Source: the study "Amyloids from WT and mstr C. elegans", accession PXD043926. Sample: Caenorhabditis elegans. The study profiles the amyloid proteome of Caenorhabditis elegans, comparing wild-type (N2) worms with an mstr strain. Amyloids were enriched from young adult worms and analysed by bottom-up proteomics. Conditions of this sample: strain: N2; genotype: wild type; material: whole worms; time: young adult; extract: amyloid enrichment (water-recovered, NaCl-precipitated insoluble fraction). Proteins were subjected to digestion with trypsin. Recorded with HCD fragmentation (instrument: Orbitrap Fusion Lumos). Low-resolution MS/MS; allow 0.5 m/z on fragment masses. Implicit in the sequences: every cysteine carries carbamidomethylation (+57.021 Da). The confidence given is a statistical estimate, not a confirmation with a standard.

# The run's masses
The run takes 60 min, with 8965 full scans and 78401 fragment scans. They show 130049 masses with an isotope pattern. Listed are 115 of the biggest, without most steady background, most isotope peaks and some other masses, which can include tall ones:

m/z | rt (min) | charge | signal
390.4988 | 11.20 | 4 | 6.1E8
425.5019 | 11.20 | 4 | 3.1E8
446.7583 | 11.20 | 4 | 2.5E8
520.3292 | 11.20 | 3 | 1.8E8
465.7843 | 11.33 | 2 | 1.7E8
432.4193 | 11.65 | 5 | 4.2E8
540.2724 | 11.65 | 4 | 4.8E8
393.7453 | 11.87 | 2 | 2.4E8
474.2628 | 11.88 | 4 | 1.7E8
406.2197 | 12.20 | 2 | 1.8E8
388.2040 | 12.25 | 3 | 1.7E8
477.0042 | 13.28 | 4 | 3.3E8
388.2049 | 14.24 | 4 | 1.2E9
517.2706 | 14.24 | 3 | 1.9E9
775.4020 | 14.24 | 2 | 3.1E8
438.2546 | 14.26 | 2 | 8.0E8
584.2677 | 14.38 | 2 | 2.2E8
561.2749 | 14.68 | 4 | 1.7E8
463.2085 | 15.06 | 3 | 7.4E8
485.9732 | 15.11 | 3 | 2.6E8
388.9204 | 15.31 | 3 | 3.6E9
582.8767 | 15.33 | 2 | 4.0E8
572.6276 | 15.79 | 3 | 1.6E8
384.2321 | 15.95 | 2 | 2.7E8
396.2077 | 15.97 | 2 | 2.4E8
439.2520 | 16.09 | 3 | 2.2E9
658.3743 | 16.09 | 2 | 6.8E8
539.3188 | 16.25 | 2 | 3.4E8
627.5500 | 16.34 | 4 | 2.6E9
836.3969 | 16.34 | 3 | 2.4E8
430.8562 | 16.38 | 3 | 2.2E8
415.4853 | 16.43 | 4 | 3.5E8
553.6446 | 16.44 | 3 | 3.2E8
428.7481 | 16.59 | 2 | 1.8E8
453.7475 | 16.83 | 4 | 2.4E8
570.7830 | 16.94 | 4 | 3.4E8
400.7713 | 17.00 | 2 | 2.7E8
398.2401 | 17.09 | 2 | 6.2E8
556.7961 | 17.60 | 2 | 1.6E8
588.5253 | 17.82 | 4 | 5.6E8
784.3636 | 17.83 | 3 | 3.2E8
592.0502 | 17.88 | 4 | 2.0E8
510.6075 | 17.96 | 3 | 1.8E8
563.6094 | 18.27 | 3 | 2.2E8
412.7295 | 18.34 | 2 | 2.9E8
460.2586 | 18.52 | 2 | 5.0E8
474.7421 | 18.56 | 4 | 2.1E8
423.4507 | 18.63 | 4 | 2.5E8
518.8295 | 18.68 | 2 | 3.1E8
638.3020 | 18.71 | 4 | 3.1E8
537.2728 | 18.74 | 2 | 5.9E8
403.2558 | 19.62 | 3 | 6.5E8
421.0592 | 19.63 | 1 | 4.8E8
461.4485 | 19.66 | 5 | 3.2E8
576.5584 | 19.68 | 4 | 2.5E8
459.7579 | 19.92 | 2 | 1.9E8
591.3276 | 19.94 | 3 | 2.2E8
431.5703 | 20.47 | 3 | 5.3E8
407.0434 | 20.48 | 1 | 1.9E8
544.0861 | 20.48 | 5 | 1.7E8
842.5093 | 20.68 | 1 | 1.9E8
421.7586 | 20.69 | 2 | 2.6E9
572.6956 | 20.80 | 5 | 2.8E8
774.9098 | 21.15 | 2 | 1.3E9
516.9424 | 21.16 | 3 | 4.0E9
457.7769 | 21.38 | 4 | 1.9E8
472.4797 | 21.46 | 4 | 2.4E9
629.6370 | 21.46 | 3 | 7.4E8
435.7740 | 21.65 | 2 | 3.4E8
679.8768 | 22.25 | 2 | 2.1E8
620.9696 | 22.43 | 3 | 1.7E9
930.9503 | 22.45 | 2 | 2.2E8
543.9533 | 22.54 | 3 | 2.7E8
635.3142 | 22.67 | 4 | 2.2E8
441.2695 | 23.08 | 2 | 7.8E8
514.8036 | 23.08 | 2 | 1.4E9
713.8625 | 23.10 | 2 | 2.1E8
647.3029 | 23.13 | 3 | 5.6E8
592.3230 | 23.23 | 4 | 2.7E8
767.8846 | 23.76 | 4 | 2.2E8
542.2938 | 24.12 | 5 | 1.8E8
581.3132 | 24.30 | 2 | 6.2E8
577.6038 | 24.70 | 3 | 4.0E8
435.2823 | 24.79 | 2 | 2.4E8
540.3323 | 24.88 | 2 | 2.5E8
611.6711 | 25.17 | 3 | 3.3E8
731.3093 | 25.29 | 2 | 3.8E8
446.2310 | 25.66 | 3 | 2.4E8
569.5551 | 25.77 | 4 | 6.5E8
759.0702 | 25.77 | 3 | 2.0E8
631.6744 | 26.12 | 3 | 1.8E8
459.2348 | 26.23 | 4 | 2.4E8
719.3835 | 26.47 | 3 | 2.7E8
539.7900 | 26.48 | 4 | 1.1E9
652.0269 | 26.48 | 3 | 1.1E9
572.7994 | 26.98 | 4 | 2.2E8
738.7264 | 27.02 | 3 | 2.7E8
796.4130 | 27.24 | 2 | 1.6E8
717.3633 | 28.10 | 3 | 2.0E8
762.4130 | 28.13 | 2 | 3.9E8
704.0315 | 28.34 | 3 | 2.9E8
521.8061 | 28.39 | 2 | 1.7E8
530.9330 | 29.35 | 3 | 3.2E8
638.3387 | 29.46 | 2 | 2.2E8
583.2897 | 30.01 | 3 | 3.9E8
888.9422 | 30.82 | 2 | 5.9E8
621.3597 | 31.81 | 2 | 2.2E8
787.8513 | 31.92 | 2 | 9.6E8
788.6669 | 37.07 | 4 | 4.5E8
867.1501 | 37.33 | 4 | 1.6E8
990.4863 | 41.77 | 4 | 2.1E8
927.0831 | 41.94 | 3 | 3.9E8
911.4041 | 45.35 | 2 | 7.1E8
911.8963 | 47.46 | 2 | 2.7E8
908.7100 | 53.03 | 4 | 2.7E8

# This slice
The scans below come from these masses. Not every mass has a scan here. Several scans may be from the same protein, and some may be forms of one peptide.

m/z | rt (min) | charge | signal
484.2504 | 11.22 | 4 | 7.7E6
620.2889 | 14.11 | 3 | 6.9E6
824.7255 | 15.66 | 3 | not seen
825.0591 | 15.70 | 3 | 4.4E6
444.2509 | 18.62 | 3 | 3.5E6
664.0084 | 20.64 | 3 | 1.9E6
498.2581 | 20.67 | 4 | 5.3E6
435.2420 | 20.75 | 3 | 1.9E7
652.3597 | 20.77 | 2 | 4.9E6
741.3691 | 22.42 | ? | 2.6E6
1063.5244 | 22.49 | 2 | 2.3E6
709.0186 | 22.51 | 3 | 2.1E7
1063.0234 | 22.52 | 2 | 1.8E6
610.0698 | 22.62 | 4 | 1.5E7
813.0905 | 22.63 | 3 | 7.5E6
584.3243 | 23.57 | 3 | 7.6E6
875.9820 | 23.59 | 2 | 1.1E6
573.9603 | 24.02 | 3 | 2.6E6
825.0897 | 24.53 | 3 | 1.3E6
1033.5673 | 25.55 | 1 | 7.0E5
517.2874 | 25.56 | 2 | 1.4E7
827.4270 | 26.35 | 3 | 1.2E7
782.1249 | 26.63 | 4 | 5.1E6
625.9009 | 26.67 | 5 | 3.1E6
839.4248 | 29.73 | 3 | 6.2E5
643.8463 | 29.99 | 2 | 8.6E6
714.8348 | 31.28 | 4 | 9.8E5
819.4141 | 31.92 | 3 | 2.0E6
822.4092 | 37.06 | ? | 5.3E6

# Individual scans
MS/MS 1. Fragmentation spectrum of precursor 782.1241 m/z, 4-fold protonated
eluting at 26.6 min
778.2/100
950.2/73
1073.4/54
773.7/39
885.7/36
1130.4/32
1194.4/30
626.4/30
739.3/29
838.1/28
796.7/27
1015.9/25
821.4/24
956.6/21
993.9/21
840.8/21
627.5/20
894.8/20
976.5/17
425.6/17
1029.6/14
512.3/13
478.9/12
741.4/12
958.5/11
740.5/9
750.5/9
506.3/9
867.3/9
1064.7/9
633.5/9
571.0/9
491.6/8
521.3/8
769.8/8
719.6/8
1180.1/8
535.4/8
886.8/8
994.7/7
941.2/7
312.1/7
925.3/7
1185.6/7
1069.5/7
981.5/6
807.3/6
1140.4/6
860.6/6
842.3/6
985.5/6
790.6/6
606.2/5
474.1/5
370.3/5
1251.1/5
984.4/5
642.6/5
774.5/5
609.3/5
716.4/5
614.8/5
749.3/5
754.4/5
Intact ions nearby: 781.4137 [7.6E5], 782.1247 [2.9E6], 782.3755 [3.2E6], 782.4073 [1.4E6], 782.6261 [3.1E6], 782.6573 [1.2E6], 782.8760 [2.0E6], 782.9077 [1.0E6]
Peak assignments:
mz,ion
312.1,y2 +HR
512.3,y4 +SL
626.4,y5 +N
739.3,y6 +L
370.3,y6++
981.5,y8 +NQ
491.6,y8++
741.4,b6
821.4,b14++
885.7,b15++ +E
950.2,b16++ +E
1015.9,b17++ +M
1073.4,b18++ +D
1130.4,b19++ +N
1194.4,b20++ +Q
796.7,b20+++
925.3,b8-NH3
740.5,y6 13C
Candidate: NRLNNENSDLNRSLEEMDNQLNSLHR
Confidence in the match: very strong
Competing matches: -
From: Myosin-3 (myo-3, P12844)

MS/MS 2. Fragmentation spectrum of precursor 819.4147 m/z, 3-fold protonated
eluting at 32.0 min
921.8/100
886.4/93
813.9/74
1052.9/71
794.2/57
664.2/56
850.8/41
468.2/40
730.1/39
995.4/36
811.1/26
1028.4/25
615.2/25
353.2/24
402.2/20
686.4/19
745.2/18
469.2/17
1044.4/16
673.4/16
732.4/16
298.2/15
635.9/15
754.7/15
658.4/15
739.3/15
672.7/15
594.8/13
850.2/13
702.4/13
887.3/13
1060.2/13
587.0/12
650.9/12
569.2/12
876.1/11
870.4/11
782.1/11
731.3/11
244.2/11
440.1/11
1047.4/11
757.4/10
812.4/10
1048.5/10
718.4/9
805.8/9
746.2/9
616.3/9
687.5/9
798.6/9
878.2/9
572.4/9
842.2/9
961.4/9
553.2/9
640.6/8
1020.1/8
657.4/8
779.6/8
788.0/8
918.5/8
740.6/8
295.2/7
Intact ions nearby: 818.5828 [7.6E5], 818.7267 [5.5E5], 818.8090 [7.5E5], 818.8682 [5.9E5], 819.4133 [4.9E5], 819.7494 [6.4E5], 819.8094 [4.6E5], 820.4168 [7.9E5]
Peak assignments:
mz,ion
402.2,y3 +LNR
718.4,y6 +NSD
961.4,y8 +NE
594.8,y10++ +LN
730.1,y12++ +NR
794.2,y13++ +K
850.8,y14++ +L
886.4,y15++ +A
921.8,y16++ +A
995.4,y17++ +F
1052.9,y18++ +D
353.2,b3 +(pyro)-QLQ
468.2,b4 +D
615.2,b5 +F
686.4,b6 +A
757.4,b7 +A
870.4,b8 +L
1028.4,b18++
616.3,b5 13C
687.5,b6 13C
Candidate: (pyro)-QLQDFAALKNRLNNENSDLNR
Confidence in the match: very strong
Competing matches: -
From: Myosin-3 (myo-3, P12844)

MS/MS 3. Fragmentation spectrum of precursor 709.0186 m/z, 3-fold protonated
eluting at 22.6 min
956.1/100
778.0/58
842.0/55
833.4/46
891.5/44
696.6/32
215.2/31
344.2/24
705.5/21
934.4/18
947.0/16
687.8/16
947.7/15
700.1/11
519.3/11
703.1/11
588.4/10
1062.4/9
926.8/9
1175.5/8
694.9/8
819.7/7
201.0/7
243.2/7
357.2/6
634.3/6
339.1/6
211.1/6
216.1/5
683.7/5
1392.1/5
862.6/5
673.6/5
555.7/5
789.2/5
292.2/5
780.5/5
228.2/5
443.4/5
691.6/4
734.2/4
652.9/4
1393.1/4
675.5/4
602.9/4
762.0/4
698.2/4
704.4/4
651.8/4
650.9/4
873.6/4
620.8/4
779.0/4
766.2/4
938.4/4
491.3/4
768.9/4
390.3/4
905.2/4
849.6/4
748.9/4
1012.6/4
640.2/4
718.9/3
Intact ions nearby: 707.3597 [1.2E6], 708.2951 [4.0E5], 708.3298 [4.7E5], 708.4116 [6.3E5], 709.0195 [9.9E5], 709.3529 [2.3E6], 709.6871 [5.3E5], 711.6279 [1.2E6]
Peak assignments:
mz,ion
390.3,y3 +QSR
519.3,y4 +E
634.3,y5 +D
705.5,y6 +A
833.4,y7 +K
934.4,y8 +T
1062.4,y9 +Q
1175.5,y10 +L
588.4,y10++
652.9,y11++ +E
696.6,y12++ +S
778.0,y13++ +Y
842.0,y14++ +Q
891.5,y15++ +V
956.1,y16++ +E
1012.6,y17++ +I
215.2,b2 +TI
344.2,b3 +E
443.4,b4 +V
947.0,y16-H2O++
687.8,y12-NH3++ or y12-H2O++
703.1,p-H2O+++
Candidate: TIEVQYSELQTKADEQSR
Confidence in the match: very strong
Competing matches: -
From: Myosin-3 (myo-3, P12844)

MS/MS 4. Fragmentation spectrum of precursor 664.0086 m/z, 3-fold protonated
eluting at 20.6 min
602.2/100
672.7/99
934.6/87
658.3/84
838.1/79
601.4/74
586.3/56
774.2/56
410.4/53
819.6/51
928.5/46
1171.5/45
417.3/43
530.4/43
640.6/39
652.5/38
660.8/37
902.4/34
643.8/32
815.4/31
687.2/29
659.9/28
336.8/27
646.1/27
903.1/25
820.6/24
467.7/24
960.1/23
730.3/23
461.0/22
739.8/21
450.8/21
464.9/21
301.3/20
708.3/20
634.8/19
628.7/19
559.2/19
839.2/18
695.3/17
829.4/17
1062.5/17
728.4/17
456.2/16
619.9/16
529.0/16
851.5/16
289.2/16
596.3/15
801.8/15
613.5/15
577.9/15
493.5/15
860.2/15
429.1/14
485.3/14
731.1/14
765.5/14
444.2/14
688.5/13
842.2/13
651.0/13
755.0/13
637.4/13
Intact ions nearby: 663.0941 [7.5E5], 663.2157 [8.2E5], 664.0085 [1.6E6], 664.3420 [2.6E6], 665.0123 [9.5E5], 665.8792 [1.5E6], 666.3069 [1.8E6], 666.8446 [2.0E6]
Peak assignments:
mz,ion
289.2,y2 +NR
417.3,y3 +K
530.4,y4 +L
601.4,y5 +A
301.3,y5++
336.8,y6++ +A
819.6,y7 +F
410.4,y7++
934.6,y8 +D
467.7,y8++
1062.5,y9 +Q
652.5,y11++ +QL
730.3,y12++ +R
774.2,y13++ +S
838.1,y14++ +Q
902.4,y15++ +E
602.2,y15+++
960.1,y16++ +D
640.6,y16+++
444.2,b4
815.4,b7 +SRQ
928.5,b8 +L
464.9,b8++
529.0,b9++ +Q
1171.5,b10 +D
586.3,b10++
659.9,b11++ +F
695.3,b12++ +A
851.5,b15++ +ALK
651.0,b11-H2O++
658.3,p-H2O+++
820.6,y7 13C
Candidate: ADEQSRQLQDFAALKNR
Confidence in the match: very strong
Competing matches: -
From: Myosin-3 (myo-3, P12844)

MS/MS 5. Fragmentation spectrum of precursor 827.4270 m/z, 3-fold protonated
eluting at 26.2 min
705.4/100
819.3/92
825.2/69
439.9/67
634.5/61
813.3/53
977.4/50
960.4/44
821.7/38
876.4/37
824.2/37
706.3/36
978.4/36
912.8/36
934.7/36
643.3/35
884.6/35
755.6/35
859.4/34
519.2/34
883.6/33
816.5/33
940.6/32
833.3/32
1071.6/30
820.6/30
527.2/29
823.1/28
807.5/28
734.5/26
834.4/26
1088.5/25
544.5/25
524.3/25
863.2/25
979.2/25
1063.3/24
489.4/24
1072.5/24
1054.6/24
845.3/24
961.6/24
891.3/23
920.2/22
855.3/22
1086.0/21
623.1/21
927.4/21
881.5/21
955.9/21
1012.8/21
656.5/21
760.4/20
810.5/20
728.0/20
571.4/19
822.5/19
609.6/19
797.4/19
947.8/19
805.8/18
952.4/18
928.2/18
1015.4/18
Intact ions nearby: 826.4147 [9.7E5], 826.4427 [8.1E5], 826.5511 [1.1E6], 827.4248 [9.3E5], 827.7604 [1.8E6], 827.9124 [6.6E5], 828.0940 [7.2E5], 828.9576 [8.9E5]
Against scan 3, the neutral mass is about 355.23 Da heavier. The peaks in common include that scan's y4, y5 and y6.
Peak assignments:
mz,ion
519.2,y4
634.5,y5 +D
705.4,y6 +A
876.4,y7 +K(carb)
489.4,y8++ +T
656.5,b6
755.6,b7 +V
883.6,b8 +Q
623.1,b11-H2O++
977.4,y8 or y16++
821.7,p-H2O+++
706.3,y6 13C
Candidate: ALKTIEVQYSELQTK(carb)ADEQSR
Confidence in the match: strong
Competing matches: -
From: Myosin-3 (myo-3, P12844)

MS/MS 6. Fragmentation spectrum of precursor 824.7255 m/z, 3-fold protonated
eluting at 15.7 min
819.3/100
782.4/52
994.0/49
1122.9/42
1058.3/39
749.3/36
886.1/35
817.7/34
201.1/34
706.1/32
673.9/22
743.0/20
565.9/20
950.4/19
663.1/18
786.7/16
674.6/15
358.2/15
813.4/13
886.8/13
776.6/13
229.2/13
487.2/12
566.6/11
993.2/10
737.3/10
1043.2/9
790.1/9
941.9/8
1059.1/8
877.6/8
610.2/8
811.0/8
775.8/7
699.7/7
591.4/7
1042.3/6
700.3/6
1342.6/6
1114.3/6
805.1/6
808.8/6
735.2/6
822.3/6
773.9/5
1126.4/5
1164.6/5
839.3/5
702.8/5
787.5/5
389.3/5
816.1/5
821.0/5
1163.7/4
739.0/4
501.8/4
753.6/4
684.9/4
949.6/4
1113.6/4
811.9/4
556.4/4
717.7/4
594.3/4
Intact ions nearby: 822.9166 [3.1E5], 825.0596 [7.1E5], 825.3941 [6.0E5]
Peak assignments:
mz,ion
389.3,y3 +LEK
565.9,y9++
673.9,y11++ +SE
782.4,y13++ +TD
817.7,y14++ +A
886.1,y15++ +H
950.4,y16++ +Q
1058.3,y18++ +ES
706.1,y18+++
1122.9,y19++ +E
786.7,y20+++ +L
229.2,b2 +DL
358.2,b3 +E
487.2,b4 +E
839.3,b7 +SQH
1126.4,b10 +ATD
1342.6,b12 +SE
1163.7,b20++
822.3,b7-NH3
201.1,a2
663.1,b12-H2O++ or y17+++
Candidate: DLEESQHATDSEVRSRQDLEK
Confidence in the match: very strong
Competing matches: -
From: Myosin-3 (myo-3, P12844)

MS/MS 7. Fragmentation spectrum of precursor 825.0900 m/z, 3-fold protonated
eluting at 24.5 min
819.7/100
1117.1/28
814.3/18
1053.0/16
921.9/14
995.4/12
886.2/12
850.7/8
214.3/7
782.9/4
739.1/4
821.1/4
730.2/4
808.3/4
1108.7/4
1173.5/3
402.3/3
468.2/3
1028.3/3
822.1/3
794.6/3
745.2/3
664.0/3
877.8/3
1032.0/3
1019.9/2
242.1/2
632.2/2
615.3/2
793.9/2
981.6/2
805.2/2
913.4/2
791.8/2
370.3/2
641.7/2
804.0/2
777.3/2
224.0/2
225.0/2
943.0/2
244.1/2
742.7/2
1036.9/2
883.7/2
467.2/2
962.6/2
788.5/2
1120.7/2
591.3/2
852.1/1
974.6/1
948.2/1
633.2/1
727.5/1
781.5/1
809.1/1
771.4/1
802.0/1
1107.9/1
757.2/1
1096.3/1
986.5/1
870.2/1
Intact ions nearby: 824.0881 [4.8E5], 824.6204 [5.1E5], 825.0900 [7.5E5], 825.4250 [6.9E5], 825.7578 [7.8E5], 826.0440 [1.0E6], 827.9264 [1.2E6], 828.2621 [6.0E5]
Against scan 2, this peptide measures about 17.03 Da heavier. Shared peaks include that scan's y3, y13++, y14++, y15++, y16++, y17++ and y18++. Moved by the same mass: scan 2's b3 to 370.3, b5 to 632.2.
Peak assignments:
mz,ion
402.3,y3 +LNR
793.9,y13++
850.7,y14++ +L
886.2,y15++ +A
921.9,y16++ +A
995.4,y17++ +F
1053.0,y18++ +D
242.1,b2 +QL
370.3,b3 +Q
632.2,b5 +DF
814.3,b14++
468.2,b4-NH3
615.3,b5-NH3
214.3,a2
Candidate: QLQDFAALKNRLNNENSDLNR
Confidence in the match: very strong
Competing matches: -
From: Myosin-3 (myo-3, P12844)

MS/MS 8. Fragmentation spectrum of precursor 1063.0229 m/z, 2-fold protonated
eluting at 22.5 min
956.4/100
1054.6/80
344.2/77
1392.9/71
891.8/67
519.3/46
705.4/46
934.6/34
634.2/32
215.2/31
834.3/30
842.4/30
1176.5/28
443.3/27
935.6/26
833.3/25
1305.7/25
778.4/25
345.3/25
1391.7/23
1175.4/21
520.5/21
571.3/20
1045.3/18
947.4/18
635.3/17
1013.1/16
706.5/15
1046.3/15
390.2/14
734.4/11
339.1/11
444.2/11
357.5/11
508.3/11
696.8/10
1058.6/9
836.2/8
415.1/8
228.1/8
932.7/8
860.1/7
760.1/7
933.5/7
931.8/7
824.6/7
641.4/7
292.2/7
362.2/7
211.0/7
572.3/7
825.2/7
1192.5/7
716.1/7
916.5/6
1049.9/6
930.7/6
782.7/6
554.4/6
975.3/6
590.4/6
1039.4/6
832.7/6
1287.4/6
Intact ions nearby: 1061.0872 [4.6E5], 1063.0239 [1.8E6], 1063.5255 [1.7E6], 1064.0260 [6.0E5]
Same neutral mass as scan 3, at another charge and at about the same time. The peaks in common include scan 3's y6, y7, y8, y10, y12++, y14++, y15++ and y16++.
Peak assignments:
mz,ion
390.2,y3 +QSR
519.3,y4 +E
634.2,y5 +D
705.4,y6 +A
833.3,y7 +K
934.6,y8 +T
1175.4,y10 +LQ
1391.7,y12 +SE
696.8,y12++
842.4,y14++ +QY
891.8,y15++ +V
956.4,y16++ +E
215.2,b2 +TI
344.2,b3 +E
443.3,b4 +V
571.3,b5 +Q
734.4,b6 +Y
916.5,y8-H2O
554.4,b5-NH3
415.1,a4
444.2,b4 13C
520.5,y4 13C
572.3,b5 13C
635.3,y5 13C
935.6,y8 13C
Candidate: TIEVQYSELQTKADEQSR
Confidence in the match: very strong
Competing matches: -
From: Myosin-3 (myo-3, P12844)

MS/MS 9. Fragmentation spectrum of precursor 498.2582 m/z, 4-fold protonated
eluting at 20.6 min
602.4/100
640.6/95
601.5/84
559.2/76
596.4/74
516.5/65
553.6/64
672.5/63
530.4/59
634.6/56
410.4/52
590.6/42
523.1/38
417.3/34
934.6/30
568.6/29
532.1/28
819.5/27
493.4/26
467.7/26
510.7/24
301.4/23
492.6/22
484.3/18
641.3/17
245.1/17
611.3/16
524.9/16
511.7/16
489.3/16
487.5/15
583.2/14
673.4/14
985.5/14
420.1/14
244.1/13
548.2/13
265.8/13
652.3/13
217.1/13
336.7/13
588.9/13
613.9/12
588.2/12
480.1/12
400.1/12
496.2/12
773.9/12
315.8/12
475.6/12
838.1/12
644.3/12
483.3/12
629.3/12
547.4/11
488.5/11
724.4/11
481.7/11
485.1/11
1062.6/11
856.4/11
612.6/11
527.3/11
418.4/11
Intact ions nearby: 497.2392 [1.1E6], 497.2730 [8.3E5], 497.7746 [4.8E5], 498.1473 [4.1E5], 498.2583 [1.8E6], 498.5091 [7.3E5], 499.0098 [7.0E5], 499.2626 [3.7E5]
Same neutral mass as scan 4, at another charge and at about the same time. The peaks in common include that scan's y7, y7++, y8, y9, y13++, y14++, y15+++ and y16+++.
Peak assignments:
mz,ion
417.3,y3 +KNR
530.4,y4 +L
265.8,y4++
601.5,y5 +A
301.4,y5++
672.5,y6 +A
336.7,y6++
819.5,y7 +F
410.4,y7++
934.6,y8 +D
1062.6,y9 +Q
532.1,y9++
773.9,y13++
516.5,y13+++
838.1,y14++ +Q
559.2,y14+++
602.4,y15+++ +E
640.6,y16+++ +D
418.4,y3 13C
673.4,y6 13C
Candidate: ADEQSRQLQDFAALKNR
Confidence in the match: very strong
Competing matches: -
From: Myosin-3 (myo-3, P12844)

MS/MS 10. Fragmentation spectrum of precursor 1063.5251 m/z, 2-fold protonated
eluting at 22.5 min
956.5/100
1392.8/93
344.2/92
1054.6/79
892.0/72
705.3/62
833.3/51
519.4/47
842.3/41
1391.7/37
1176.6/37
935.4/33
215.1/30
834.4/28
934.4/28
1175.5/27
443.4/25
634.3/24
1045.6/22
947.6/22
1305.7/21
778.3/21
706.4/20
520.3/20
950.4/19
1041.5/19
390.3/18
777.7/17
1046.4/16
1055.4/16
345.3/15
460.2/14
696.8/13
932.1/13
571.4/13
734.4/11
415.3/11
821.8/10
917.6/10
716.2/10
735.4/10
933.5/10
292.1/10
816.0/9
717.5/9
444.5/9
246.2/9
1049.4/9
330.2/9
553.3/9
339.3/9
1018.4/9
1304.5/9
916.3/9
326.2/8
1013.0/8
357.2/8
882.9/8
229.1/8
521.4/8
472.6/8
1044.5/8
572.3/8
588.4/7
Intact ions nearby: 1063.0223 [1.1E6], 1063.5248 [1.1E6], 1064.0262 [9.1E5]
Peak assignments:
mz,ion
390.3,y3 +QSR
519.4,y4 +E
634.3,y5 +D
705.3,y6 +A
833.3,y7 +K
934.4,y8 +T
1175.5,y10 +LQ
588.4,y10++
1304.5,y11 +E
1391.7,y12 +S
842.3,y14++ +QY
956.5,y16++ +EV
215.1,b2 +TI
344.2,b3 +E
443.4,b4 +V
571.4,b5 +Q
734.4,b6 +Y
950.4,b8 +SE
1044.5,y9-H2O
326.2,b3-H2O
553.3,b5-H2O
716.2,b6-H2O
717.5,b6-NH3
933.5,b8-NH3
415.3,a4
1045.6,b9-H2O or y9-NH3
444.5,b4 13C
520.3,y4 13C
834.4,y7 13C
Candidate: TIEVQYSELQTKADEQSR picked at isotope +1
Confidence in the match: moderate
Competing matches: TIEVQYSELQ(deam)TKADEQSR [very weak]
From: Myosin-3 (myo-3, P12844)

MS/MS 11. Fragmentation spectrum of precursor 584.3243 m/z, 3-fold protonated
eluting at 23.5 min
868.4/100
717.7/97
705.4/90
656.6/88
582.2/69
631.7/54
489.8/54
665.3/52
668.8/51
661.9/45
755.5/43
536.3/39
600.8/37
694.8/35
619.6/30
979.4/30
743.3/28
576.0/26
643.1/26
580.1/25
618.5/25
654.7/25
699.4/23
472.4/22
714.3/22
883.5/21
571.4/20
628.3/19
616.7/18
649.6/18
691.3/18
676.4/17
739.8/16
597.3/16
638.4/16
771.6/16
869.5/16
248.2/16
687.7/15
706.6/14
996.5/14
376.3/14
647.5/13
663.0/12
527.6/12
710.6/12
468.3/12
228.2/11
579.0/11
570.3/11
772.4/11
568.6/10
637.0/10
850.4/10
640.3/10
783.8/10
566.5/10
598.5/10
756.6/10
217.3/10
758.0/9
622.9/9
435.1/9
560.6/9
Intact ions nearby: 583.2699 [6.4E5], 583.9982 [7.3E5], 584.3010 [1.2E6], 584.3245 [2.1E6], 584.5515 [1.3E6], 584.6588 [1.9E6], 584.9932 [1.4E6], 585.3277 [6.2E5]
Compared with scan 5, this peptide measures about 729.31 Da lighter. Recurring here: scan 5's b6, b7 and b8.
Peak assignments:
mz,ion
248.2,y2 +TK
376.3,y3 +Q
618.5,y5 +EL
705.4,y6 +S
868.4,y7 +Y
435.1,y7++
996.5,y8 +Q
527.6,b5
656.6,b6 +E
755.5,b7 +V
883.5,b8 +Q
631.7,b11++ +YSE
638.4,b6-H2O
706.6,y6 13C
756.6,b7 13C
869.5,y7 13C
Candidate: ALKTIEVQYSELQTK
Confidence in the match: very strong
Competing matches: -
From: Myosin-3 (myo-3, P12844)

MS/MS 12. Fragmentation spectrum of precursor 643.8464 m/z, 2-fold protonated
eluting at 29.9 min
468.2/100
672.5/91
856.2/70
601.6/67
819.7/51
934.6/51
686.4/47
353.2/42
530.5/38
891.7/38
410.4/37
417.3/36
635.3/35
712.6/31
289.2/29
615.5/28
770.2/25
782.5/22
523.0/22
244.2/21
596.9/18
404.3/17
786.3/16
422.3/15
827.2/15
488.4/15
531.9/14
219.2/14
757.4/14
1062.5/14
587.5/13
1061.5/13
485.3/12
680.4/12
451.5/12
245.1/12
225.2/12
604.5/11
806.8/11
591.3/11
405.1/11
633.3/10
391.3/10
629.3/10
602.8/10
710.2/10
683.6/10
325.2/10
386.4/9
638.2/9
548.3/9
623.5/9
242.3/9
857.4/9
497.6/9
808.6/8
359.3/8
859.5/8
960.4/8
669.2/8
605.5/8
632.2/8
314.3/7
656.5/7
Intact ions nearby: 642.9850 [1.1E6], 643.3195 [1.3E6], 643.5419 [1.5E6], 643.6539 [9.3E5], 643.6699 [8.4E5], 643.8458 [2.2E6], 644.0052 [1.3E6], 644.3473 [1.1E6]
Against scan 2, the neutral mass is about 1169.54 Da lighter. Shared peaks include scan 2's b3, b5, b6 and b7. Shifted by that mass, divided by the ion's charge: that scan's y17++ to 410.4 (y7++ here).
Peak assignments:
mz,ion
289.2,y2 +NR
417.3,y3 +K
530.5,y4 +L
601.6,y5 +A
672.5,y6 +A
819.7,y7 +F
410.4,y7++
934.6,y8 +D
1062.5,y9 +Q
531.9,y9++
225.2,b2 +(pyro)-QL
353.2,b3 +Q
615.5,b5 +DF
686.4,b6 +A
757.4,b7 +A
669.2,b6-NH3
325.2,a3
468.2,b4 or y8++
635.3,p-H2O++
Candidate: (pyro)-QLQDFAALKNR
Confidence in the match: very strong
Competing matches: -
From: Myosin-3 (myo-3, P12844)

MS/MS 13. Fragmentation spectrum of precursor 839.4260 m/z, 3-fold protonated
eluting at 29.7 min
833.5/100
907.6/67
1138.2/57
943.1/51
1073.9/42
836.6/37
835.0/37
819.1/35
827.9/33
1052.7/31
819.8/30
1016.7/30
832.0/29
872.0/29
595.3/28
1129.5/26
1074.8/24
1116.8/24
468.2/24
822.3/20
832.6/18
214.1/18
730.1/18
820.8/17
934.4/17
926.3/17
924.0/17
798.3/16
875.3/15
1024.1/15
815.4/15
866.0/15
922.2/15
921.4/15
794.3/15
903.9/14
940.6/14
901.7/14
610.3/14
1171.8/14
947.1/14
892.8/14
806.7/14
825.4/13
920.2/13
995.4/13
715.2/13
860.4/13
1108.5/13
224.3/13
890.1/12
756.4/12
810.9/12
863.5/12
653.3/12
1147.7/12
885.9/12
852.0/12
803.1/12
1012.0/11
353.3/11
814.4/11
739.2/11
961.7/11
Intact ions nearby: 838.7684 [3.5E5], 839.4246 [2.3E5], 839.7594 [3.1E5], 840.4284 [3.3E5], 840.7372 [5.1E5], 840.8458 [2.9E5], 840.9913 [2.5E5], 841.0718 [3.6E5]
Against scan 7, this peptide measures about 43.01 Da heavier. Shifted by that mass, divided by the ion's charge: scan 7's y13++ to 815.4, y14++ to 872.0, y15++ to 907.6, y16++ to 943.1, y17++ to 1016.7.
Peak assignments:
mz,ion
595.3,y10++
730.1,y12++ +NR
815.4,y13++ +K(carb)
872.0,y14++ +L
907.6,y15++ +A
943.1,y16++ +A
1016.7,y17++ +F
1073.9,y18++ +D
1138.2,y19++ +Q
1171.8,b20++
353.3,b3-NH3
468.2,b4-NH3
756.4,b7-H2O
214.1,a2
833.5,p-H2O+++
Candidate: QLQDFAALK(carb)NRLNNENSDLNR
Confidence in the match: moderate
Competing matches: -
From: Myosin-3 (myo-3, P12844), if the peptide is right

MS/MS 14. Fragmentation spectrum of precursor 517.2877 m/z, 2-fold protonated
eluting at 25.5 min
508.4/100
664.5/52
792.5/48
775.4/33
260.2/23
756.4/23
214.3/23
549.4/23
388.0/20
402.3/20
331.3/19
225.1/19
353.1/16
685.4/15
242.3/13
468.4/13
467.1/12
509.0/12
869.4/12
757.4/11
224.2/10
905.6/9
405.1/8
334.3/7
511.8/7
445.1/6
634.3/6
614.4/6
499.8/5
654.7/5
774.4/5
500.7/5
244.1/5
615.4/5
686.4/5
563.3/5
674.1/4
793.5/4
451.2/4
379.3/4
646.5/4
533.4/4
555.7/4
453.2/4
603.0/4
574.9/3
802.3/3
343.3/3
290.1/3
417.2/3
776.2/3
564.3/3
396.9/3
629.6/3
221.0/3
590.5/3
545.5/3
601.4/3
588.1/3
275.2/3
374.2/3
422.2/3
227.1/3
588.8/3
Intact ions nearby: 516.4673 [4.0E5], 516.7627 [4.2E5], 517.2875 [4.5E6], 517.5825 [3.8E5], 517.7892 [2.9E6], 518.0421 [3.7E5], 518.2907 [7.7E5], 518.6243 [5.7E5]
Peak assignments:
mz,ion
260.2,y2 +LK
331.3,y3 +A
402.3,y4 +A
549.4,y5 +F
275.2,y5++
664.5,y6 +D
792.5,y7 +Q
905.6,y8 +L
774.4,b7
646.5,y6-H2O
224.2,b2-H2O
225.1,b2-NH3
353.1,b3-NH3
614.4,b5-H2O
685.4,b6-H2O
756.4,b7-H2O
869.4,b8-H2O
214.3,a2
242.3,b2 or y2-H2O
508.4,p-H2O++
793.5,y7 13C
Candidate: QLQDFAALK
Confidence in the match: very strong
Competing matches: -
From: Myosin-3 (myo-3, P12844)

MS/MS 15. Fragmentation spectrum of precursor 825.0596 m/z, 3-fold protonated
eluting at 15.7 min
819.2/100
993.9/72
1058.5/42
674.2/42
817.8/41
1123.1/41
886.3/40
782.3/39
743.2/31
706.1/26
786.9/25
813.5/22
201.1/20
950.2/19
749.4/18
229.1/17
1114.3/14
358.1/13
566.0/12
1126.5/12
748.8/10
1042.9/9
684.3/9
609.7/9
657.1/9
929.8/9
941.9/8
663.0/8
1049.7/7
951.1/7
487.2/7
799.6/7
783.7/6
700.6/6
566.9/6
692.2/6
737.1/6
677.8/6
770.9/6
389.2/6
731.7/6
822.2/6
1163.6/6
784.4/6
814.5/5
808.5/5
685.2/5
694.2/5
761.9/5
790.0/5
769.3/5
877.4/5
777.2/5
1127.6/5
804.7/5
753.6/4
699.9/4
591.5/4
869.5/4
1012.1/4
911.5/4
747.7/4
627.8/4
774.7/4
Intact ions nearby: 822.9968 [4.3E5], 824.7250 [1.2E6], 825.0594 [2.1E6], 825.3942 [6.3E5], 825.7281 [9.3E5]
Peak assignments:
mz,ion
389.2,y3 +LEK
674.2,y11++
782.3,y13++ +TD
817.8,y14++ +A
886.3,y15++ +H
993.9,y17++ +SQ
1058.5,y18++ +E
706.1,y18+++
1123.1,y19++ +E
749.4,y19+++
786.9,y20+++ +L
229.1,b2 +DL
358.1,b3 +E
1126.5,b10
799.6,b14++
1042.9,b18++
684.3,b6-H2O
201.1,a2
819.2,p-H2O+++
1127.6,b10 13C
Candidate: DLEESQHATDSEVRSRQ(deam)DLEK
Confidence in the match: weak
Competing matches: DLEESQHATDSEVRSRQDLEK picked at isotope +1 [weak]
From: Myosin-3 (myo-3, P12844)

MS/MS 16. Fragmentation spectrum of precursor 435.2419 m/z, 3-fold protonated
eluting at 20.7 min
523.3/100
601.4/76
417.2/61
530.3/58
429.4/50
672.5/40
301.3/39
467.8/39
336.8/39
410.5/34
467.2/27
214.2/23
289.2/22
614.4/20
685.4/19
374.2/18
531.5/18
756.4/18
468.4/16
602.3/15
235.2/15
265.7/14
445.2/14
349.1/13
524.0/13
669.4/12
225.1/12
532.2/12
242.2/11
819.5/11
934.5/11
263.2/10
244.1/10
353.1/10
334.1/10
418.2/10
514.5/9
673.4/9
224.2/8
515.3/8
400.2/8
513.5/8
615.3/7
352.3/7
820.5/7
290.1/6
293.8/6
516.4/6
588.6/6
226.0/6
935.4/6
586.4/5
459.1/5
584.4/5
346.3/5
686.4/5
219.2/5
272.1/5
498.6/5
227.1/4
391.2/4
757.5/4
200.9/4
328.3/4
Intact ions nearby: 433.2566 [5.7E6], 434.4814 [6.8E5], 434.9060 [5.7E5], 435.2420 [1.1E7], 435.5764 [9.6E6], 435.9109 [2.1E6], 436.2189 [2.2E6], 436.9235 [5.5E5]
Against scan 12, this peptide measures about 17.03 Da heavier. Shared peaks include scan 12's y3, y4, y5, y6, y7, y7++, y8 and y9++. Moved by the same mass: scan 12's b2 to 242.2.
Peak assignments:
mz,ion
289.2,y2 +NR
417.2,y3 +K
530.3,y4 +L
265.7,y4++
601.4,y5 +A
301.3,y5++
672.5,y6 +A
336.8,y6++
819.5,y7 +F
410.5,y7++
934.5,y8 +D
467.8,y8++
532.2,y9++ +Q
588.6,y10++ +L
242.2,b2 +QL
272.1,y2-NH3
400.2,y3-NH3
353.1,b3-NH3
685.4,b6-H2O
756.4,b7-H2O
214.2,a2
225.1,b2-NH3 or y6+++
429.4,p-H2O+++
418.2,y3 13C
531.5,y4 13C
602.3,y5 13C
673.4,y6 13C
686.4,b6-H2O 13C
757.5,b7-H2O 13C
820.5,y7 13C
935.4,y8 13C
Candidate: QLQDFAALKNR
Confidence in the match: very strong
Competing matches: -
From: Myosin-3 (myo-3, P12844)

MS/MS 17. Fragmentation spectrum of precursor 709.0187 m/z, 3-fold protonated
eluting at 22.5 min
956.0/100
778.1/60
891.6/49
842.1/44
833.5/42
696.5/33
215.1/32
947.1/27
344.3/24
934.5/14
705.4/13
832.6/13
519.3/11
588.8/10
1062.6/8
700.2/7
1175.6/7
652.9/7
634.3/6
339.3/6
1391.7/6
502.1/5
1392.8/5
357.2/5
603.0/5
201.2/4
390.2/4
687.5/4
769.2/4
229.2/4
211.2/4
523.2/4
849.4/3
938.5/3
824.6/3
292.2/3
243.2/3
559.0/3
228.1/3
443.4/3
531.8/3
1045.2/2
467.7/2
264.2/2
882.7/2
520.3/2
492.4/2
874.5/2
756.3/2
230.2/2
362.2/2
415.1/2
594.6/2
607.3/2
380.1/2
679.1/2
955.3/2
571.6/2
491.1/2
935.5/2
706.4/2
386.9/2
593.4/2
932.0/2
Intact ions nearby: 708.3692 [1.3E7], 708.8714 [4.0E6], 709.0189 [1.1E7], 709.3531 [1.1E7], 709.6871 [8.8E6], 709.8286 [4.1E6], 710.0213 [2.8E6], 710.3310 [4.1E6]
Same precursor as scan 3 and at about the same time. The peaks in common include scan 3's y9, y10, y11++, y12++, y13++, y14++, y15++ and y16++.
Peak assignments:
mz,ion
390.2,y3 +QSR
519.3,y4 +E
634.3,y5 +D
705.4,y6 +A
833.5,y7 +K
934.5,y8 +T
1062.6,y9 +Q
531.8,y9++
1175.6,y10 +L
652.9,y11++ +E
1391.7,y12 +S
696.5,y12++
778.1,y13++ +Y
842.1,y14++ +Q
891.6,y15++ +V
956.0,y16++ +E
215.1,b2 +TI
344.3,b3 +E
443.4,b4 +V
947.1,y16-H2O++
588.8,y10++ or y15-H2O+++
520.3,y4 13C
706.4,y6 13C
935.5,y8 13C
1392.8,y12 13C
Candidate: TIEVQYSELQTKADEQSR
Confidence in the match: very strong
Competing matches: -
From: Myosin-3 (myo-3, P12844)

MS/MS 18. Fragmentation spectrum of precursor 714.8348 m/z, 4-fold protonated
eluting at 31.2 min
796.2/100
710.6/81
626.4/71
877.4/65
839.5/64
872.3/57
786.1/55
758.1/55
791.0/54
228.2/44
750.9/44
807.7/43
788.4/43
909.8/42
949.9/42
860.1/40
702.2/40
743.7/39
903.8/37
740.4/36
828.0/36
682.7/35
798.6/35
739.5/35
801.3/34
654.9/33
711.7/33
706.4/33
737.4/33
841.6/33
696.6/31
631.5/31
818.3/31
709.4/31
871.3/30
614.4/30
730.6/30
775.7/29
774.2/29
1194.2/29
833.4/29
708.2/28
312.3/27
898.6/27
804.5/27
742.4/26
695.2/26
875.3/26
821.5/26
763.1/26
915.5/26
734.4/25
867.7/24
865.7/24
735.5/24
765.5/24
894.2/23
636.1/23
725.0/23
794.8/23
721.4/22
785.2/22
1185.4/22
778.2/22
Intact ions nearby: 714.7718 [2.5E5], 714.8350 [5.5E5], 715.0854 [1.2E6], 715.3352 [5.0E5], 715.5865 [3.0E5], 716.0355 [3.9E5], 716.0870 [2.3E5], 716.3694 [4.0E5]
Peak assignments:
mz,ion
312.3,y2 +HR
626.4,y5 +NSL
739.5,y6 +L
867.7,y7 +Q
614.4,y10++ +MDN
743.7,y12++ +EE
758.1,y19+++
877.4,y22+++ +N(deam)EN
915.5,y23+++ +N
228.2,b2 +LN
788.4,b7
750.9,b13++
734.4,y12-H2O++
710.6,p-H2O++++
Candidate: LNN(deam)ENSDLNRSLEEMDNQLNSLHR
Confidence in the match: weak
Competing matches: LNNEN(deam)SDLNRSLEEMDNQLNSLHR [very weak]; LN(deam)NENSDLNRSLEEMDNQLNSLHR [very weak]; LNNENSDLN(deam)RSLEEMDNQLNSLHR [very weak]
From: Myosin-3 (myo-3, P12844)

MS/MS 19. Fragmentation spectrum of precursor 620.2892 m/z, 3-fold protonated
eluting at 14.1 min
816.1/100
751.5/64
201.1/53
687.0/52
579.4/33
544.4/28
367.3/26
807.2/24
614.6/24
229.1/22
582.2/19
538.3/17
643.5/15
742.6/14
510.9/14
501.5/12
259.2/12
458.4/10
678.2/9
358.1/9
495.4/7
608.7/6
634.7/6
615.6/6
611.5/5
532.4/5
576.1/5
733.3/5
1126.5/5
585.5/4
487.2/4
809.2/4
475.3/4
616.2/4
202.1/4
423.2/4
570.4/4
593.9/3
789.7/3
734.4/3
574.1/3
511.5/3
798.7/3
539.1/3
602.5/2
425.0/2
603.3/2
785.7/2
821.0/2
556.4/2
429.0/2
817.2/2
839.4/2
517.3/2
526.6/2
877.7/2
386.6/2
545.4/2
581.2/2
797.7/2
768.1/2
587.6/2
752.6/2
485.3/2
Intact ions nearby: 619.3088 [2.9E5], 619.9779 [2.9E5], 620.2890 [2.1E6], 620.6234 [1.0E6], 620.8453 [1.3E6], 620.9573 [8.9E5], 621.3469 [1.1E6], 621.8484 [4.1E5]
Against scan 6, the neutral mass is about 613.31 Da lighter. Shared peaks include scan 6's b2, b3, b4, b7 and b10. Moved by the same mass, divided by the ion's charge: that scan's y9++ to 259.2 (y4++ here), y11++ to 367.3 (y6++ here), y13++ to 475.3 (y8++ here), y14++ to 510.9 (y9++ here), y15++ to 579.4 (y10++ here).
Peak assignments:
mz,ion
517.3,y4
259.2,y4++
733.3,y6 +SE
367.3,y6++
475.3,y8++ +TD
510.9,y9++ +A
579.4,y10++ +H
643.5,y11++ +Q
687.0,y12++ +S
458.4,y12+++
751.5,y13++ +E
501.5,y13+++
816.1,y14++ +E
544.4,y14+++
582.2,y15+++ +L
229.1,b2 +DL
358.1,b3 +E
487.2,b4 +E
574.1,b5 +S
839.4,b7 +QH
1126.5,b10 +ATD
742.6,y13-H2O++
807.2,y14-H2O++
201.1,a2
678.2,y12-H2O++ or y12-NH3++
614.6,p-H2O+++
734.4,y6 13C
Candidate: DLEESQHATDSEVRSR
Confidence in the match: very strong
Competing matches: -
From: Myosin-3 (myo-3, P12844)

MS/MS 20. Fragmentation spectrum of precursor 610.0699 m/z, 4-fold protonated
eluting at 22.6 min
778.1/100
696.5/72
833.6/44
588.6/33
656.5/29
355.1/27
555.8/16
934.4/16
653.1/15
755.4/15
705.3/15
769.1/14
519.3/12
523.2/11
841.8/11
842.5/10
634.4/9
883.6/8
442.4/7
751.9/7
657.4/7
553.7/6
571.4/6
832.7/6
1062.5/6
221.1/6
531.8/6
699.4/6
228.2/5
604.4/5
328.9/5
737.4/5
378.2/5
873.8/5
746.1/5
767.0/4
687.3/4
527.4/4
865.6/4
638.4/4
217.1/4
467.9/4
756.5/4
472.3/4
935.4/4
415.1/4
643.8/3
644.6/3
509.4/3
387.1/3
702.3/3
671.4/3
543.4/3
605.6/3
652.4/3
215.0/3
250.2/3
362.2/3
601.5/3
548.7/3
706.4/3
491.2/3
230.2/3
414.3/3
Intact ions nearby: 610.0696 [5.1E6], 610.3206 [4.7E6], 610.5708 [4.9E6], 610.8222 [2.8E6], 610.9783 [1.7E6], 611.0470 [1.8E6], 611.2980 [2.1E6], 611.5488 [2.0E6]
Against scan 5, the neutral mass is about 43.01 Da lighter. Shared peaks include that scan's b6, b7, b8, y4, y5 and y6. Shifted by that mass: that scan's y7 to 833.6.
Peak assignments:
mz,ion
519.3,y4
634.4,y5 +D
705.3,y6 +A
833.6,y7 +K
934.4,y8 +T
1062.5,y9 +Q
588.6,y10++ +L
653.1,y11++ +E
696.5,y12++ +S
778.1,y13++ +Y
841.8,y14++ +Q
414.3,b4
527.4,b5 +I
656.5,b6 +E
755.4,b7 +V
883.6,b8 +Q
769.1,y13-H2O++
555.8,y14-H2O+++
509.4,b5-H2O
865.6,b8-H2O
657.4,b6 13C
706.4,y6 13C
756.5,b7 13C
935.4,y8 13C
Candidate: ALKTIEVQYSELQTKADEQSR
Confidence in the match: very strong
Competing matches: -
From: Myosin-3 (myo-3, P12844)

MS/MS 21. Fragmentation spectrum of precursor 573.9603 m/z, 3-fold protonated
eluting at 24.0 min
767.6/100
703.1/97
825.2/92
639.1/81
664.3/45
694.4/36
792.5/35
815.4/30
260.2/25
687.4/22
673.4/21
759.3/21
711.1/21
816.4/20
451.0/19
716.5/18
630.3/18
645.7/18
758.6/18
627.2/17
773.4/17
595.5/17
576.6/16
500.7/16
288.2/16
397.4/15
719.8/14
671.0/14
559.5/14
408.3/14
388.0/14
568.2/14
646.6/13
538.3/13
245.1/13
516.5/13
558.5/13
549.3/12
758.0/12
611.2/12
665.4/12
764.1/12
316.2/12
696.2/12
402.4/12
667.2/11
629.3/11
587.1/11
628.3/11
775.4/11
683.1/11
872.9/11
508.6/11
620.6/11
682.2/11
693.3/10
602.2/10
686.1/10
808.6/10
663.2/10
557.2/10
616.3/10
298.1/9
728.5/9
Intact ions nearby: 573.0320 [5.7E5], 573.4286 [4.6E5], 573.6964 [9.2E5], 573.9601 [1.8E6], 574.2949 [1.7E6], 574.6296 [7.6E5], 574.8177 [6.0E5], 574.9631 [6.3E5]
Against scan 9, the neutral mass is about 270.14 Da lighter. Moved by the same mass: that scan's y4 to 260.2 (y2 here), y6 to 402.4 (y4 here), y7 to 549.3 (y5 here), y8 to 664.3 (y6 here), y9 to 792.5 (y7 here).
Peak assignments:
mz,ion
260.2,y2 +LK
402.4,y4 +AA
549.3,y5 +F
664.3,y6 +D
792.5,y7 +Q
595.5,y10++ +RQL
639.1,y11++ +S
703.1,y12++ +Q
767.6,y13++ +E
825.2,y14++ +D
316.2,b3 +ADE
687.4,b6 +QSR
815.4,b7 +Q
408.3,b7++
288.2,a3
568.2,p-H2O+++
665.4,y6 13C
816.4,b7 13C
Candidate: ADEQSRQLQDFAALK
Confidence in the match: very strong
Competing matches: -
From: Myosin-3 (myo-3, P12844)

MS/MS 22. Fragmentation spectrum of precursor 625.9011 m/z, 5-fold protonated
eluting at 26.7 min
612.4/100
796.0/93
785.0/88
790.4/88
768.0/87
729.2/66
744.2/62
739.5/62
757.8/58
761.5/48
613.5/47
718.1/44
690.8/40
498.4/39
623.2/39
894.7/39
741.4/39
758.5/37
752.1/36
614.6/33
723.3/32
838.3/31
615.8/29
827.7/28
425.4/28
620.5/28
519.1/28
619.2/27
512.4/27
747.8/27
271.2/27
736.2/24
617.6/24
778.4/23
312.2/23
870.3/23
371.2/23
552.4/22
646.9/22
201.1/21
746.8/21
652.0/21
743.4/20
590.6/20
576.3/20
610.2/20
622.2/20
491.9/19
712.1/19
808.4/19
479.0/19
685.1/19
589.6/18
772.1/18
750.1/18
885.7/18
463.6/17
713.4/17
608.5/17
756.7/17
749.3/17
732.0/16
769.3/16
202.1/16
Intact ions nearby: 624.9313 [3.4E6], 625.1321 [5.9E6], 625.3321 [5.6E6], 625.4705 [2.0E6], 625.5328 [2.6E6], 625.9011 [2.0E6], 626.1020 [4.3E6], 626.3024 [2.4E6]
The same neutral mass as scan 1, at another charge and at about the same time. The peaks in common include scan 1's b6, b15++, y2, y4 and y6.
Peak assignments:
mz,ion
312.2,y2 +HR
425.4,y3 +L
512.4,y4 +S
739.5,y6 +LN
743.4,y12++
690.8,y17+++
757.8,y19+++ +SD
796.0,y20+++ +N
271.2,b2 +NR
498.4,b4 +LN
612.4,b5 +N
741.4,b6 +E
371.2,b6++
885.7,b15++
713.4,a6
613.5,b5 13C
Candidate: NRLNNENSDLNRSLEEMDNQLNSLHR
Confidence in the match: very strong
Competing matches: -
From: Myosin-3 (myo-3, P12844)

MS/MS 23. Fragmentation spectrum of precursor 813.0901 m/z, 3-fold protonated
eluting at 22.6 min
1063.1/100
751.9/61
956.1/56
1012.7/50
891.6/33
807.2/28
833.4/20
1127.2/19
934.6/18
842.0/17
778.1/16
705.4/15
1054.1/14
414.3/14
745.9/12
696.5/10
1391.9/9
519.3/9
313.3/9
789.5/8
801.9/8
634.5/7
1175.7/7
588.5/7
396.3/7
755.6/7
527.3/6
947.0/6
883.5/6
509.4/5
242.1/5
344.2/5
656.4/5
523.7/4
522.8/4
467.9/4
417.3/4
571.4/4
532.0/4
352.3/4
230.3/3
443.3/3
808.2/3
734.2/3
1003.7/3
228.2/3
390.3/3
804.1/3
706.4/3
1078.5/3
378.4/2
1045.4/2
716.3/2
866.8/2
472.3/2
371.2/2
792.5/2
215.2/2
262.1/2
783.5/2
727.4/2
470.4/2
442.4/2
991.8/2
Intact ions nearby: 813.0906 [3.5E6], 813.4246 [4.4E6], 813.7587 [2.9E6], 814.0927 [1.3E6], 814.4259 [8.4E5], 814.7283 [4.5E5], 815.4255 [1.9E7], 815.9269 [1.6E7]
The same neutral mass as scan 20, at another charge and at about the same time. The peaks in common include that scan's y5, y6, y7, y8, y10++, y12++, y13++ and y14++.
Peak assignments:
mz,ion
262.1,y2 +SR
390.3,y3 +Q
519.3,y4 +E
634.5,y5 +D
705.4,y6 +A
833.4,y7 +K
417.3,y7++
934.6,y8 +T
467.9,y8++
1175.7,y10 +LQ
588.5,y10++
1391.9,y12 +SE
696.5,y12++
778.1,y13++ +Y
842.0,y14++ +Q
891.6,y15++ +V
956.1,y16++ +E
1012.7,y17++ +I
1063.1,y18++ +T
1127.2,y19++ +K
751.9,y19+++
789.5,y20+++ +L
313.3,b3 +ALK
414.3,b4 +T
527.3,b5 +I
656.4,b6 +E
755.6,b7 +V
378.4,b7++
883.5,b8 +Q
442.4,b8++
947.0,y16-H2O++
1054.1,y18-H2O++
745.9,y19-H2O+++
396.3,b4-H2O
509.4,b5-H2O
807.2,p-H2O+++
706.4,y6 13C
Candidate: ALKTIEVQYSELQTKADEQSR
Confidence in the match: very strong
Competing matches: -
From: Myosin-3 (myo-3, P12844)

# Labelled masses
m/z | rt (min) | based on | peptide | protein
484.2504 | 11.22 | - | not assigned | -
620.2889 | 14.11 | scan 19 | DLEESQHATDSEVRSR | myo-3
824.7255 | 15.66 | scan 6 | DLEESQHATDSEVRSRQDLEK | myo-3
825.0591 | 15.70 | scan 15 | DLEESQHATDSEVRSRQ(deam)DLEK (uncertain) | myo-3
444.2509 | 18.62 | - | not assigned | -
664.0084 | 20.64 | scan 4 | ADEQSRQLQDFAALKNR | myo-3
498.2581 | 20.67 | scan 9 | ADEQSRQLQDFAALKNR | myo-3
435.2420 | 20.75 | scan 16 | QLQDFAALKNR | myo-3
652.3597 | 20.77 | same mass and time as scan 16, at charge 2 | QLQDFAALKNR | myo-3
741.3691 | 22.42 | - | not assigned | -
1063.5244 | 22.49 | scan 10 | TIEVQYSELQTKADEQSR picked at isotope +1 (uncertain) | myo-3
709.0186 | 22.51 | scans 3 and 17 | TIEVQYSELQTKADEQSR | myo-3
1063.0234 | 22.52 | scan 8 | TIEVQYSELQTKADEQSR | myo-3
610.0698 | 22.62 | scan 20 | ALKTIEVQYSELQTKADEQSR | myo-3
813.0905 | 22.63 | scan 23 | ALKTIEVQYSELQTKADEQSR | myo-3
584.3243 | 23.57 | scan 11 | ALKTIEVQYSELQTK | myo-3
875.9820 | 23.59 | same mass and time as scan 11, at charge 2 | ALKTIEVQYSELQTK | myo-3
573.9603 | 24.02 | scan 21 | ADEQSRQLQDFAALK | myo-3
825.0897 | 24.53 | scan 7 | QLQDFAALKNRLNNENSDLNR | myo-3
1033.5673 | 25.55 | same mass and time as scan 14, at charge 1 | QLQDFAALK | myo-3
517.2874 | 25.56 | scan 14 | QLQDFAALK | myo-3
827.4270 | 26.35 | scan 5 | ALKTIEVQYSELQTK(carb)ADEQSR | myo-3
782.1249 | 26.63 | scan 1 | NRLNNENSDLNRSLEEMDNQLNSLHR | myo-3
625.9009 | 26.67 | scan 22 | NRLNNENSDLNRSLEEMDNQLNSLHR | myo-3
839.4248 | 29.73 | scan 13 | QLQDFAALK(carb)NRLNNENSDLNR (uncertain) | myo-3, if the peptide is right
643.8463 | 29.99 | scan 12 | (pyro)-QLQDFAALKNR | myo-3
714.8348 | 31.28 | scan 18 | LNN(deam)ENSDLNRSLEEMDNQLNSLHR (site uncertain) | myo-3
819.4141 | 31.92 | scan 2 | (pyro)-QLQDFAALKNRLNNENSDLNR | myo-3
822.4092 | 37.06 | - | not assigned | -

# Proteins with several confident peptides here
- Scans 1, 2, 3, 4, 5, 6, 7, 8, 9, 10, 11, 12, 14, 15, 16, 17, 18, 19, 20, 21, 22 and 23: 12 peptides of Myosin-3 (myo-3, P12844). These scans cover residues 1240-1316 of its 1969 residues. Scan 13 may belong here too.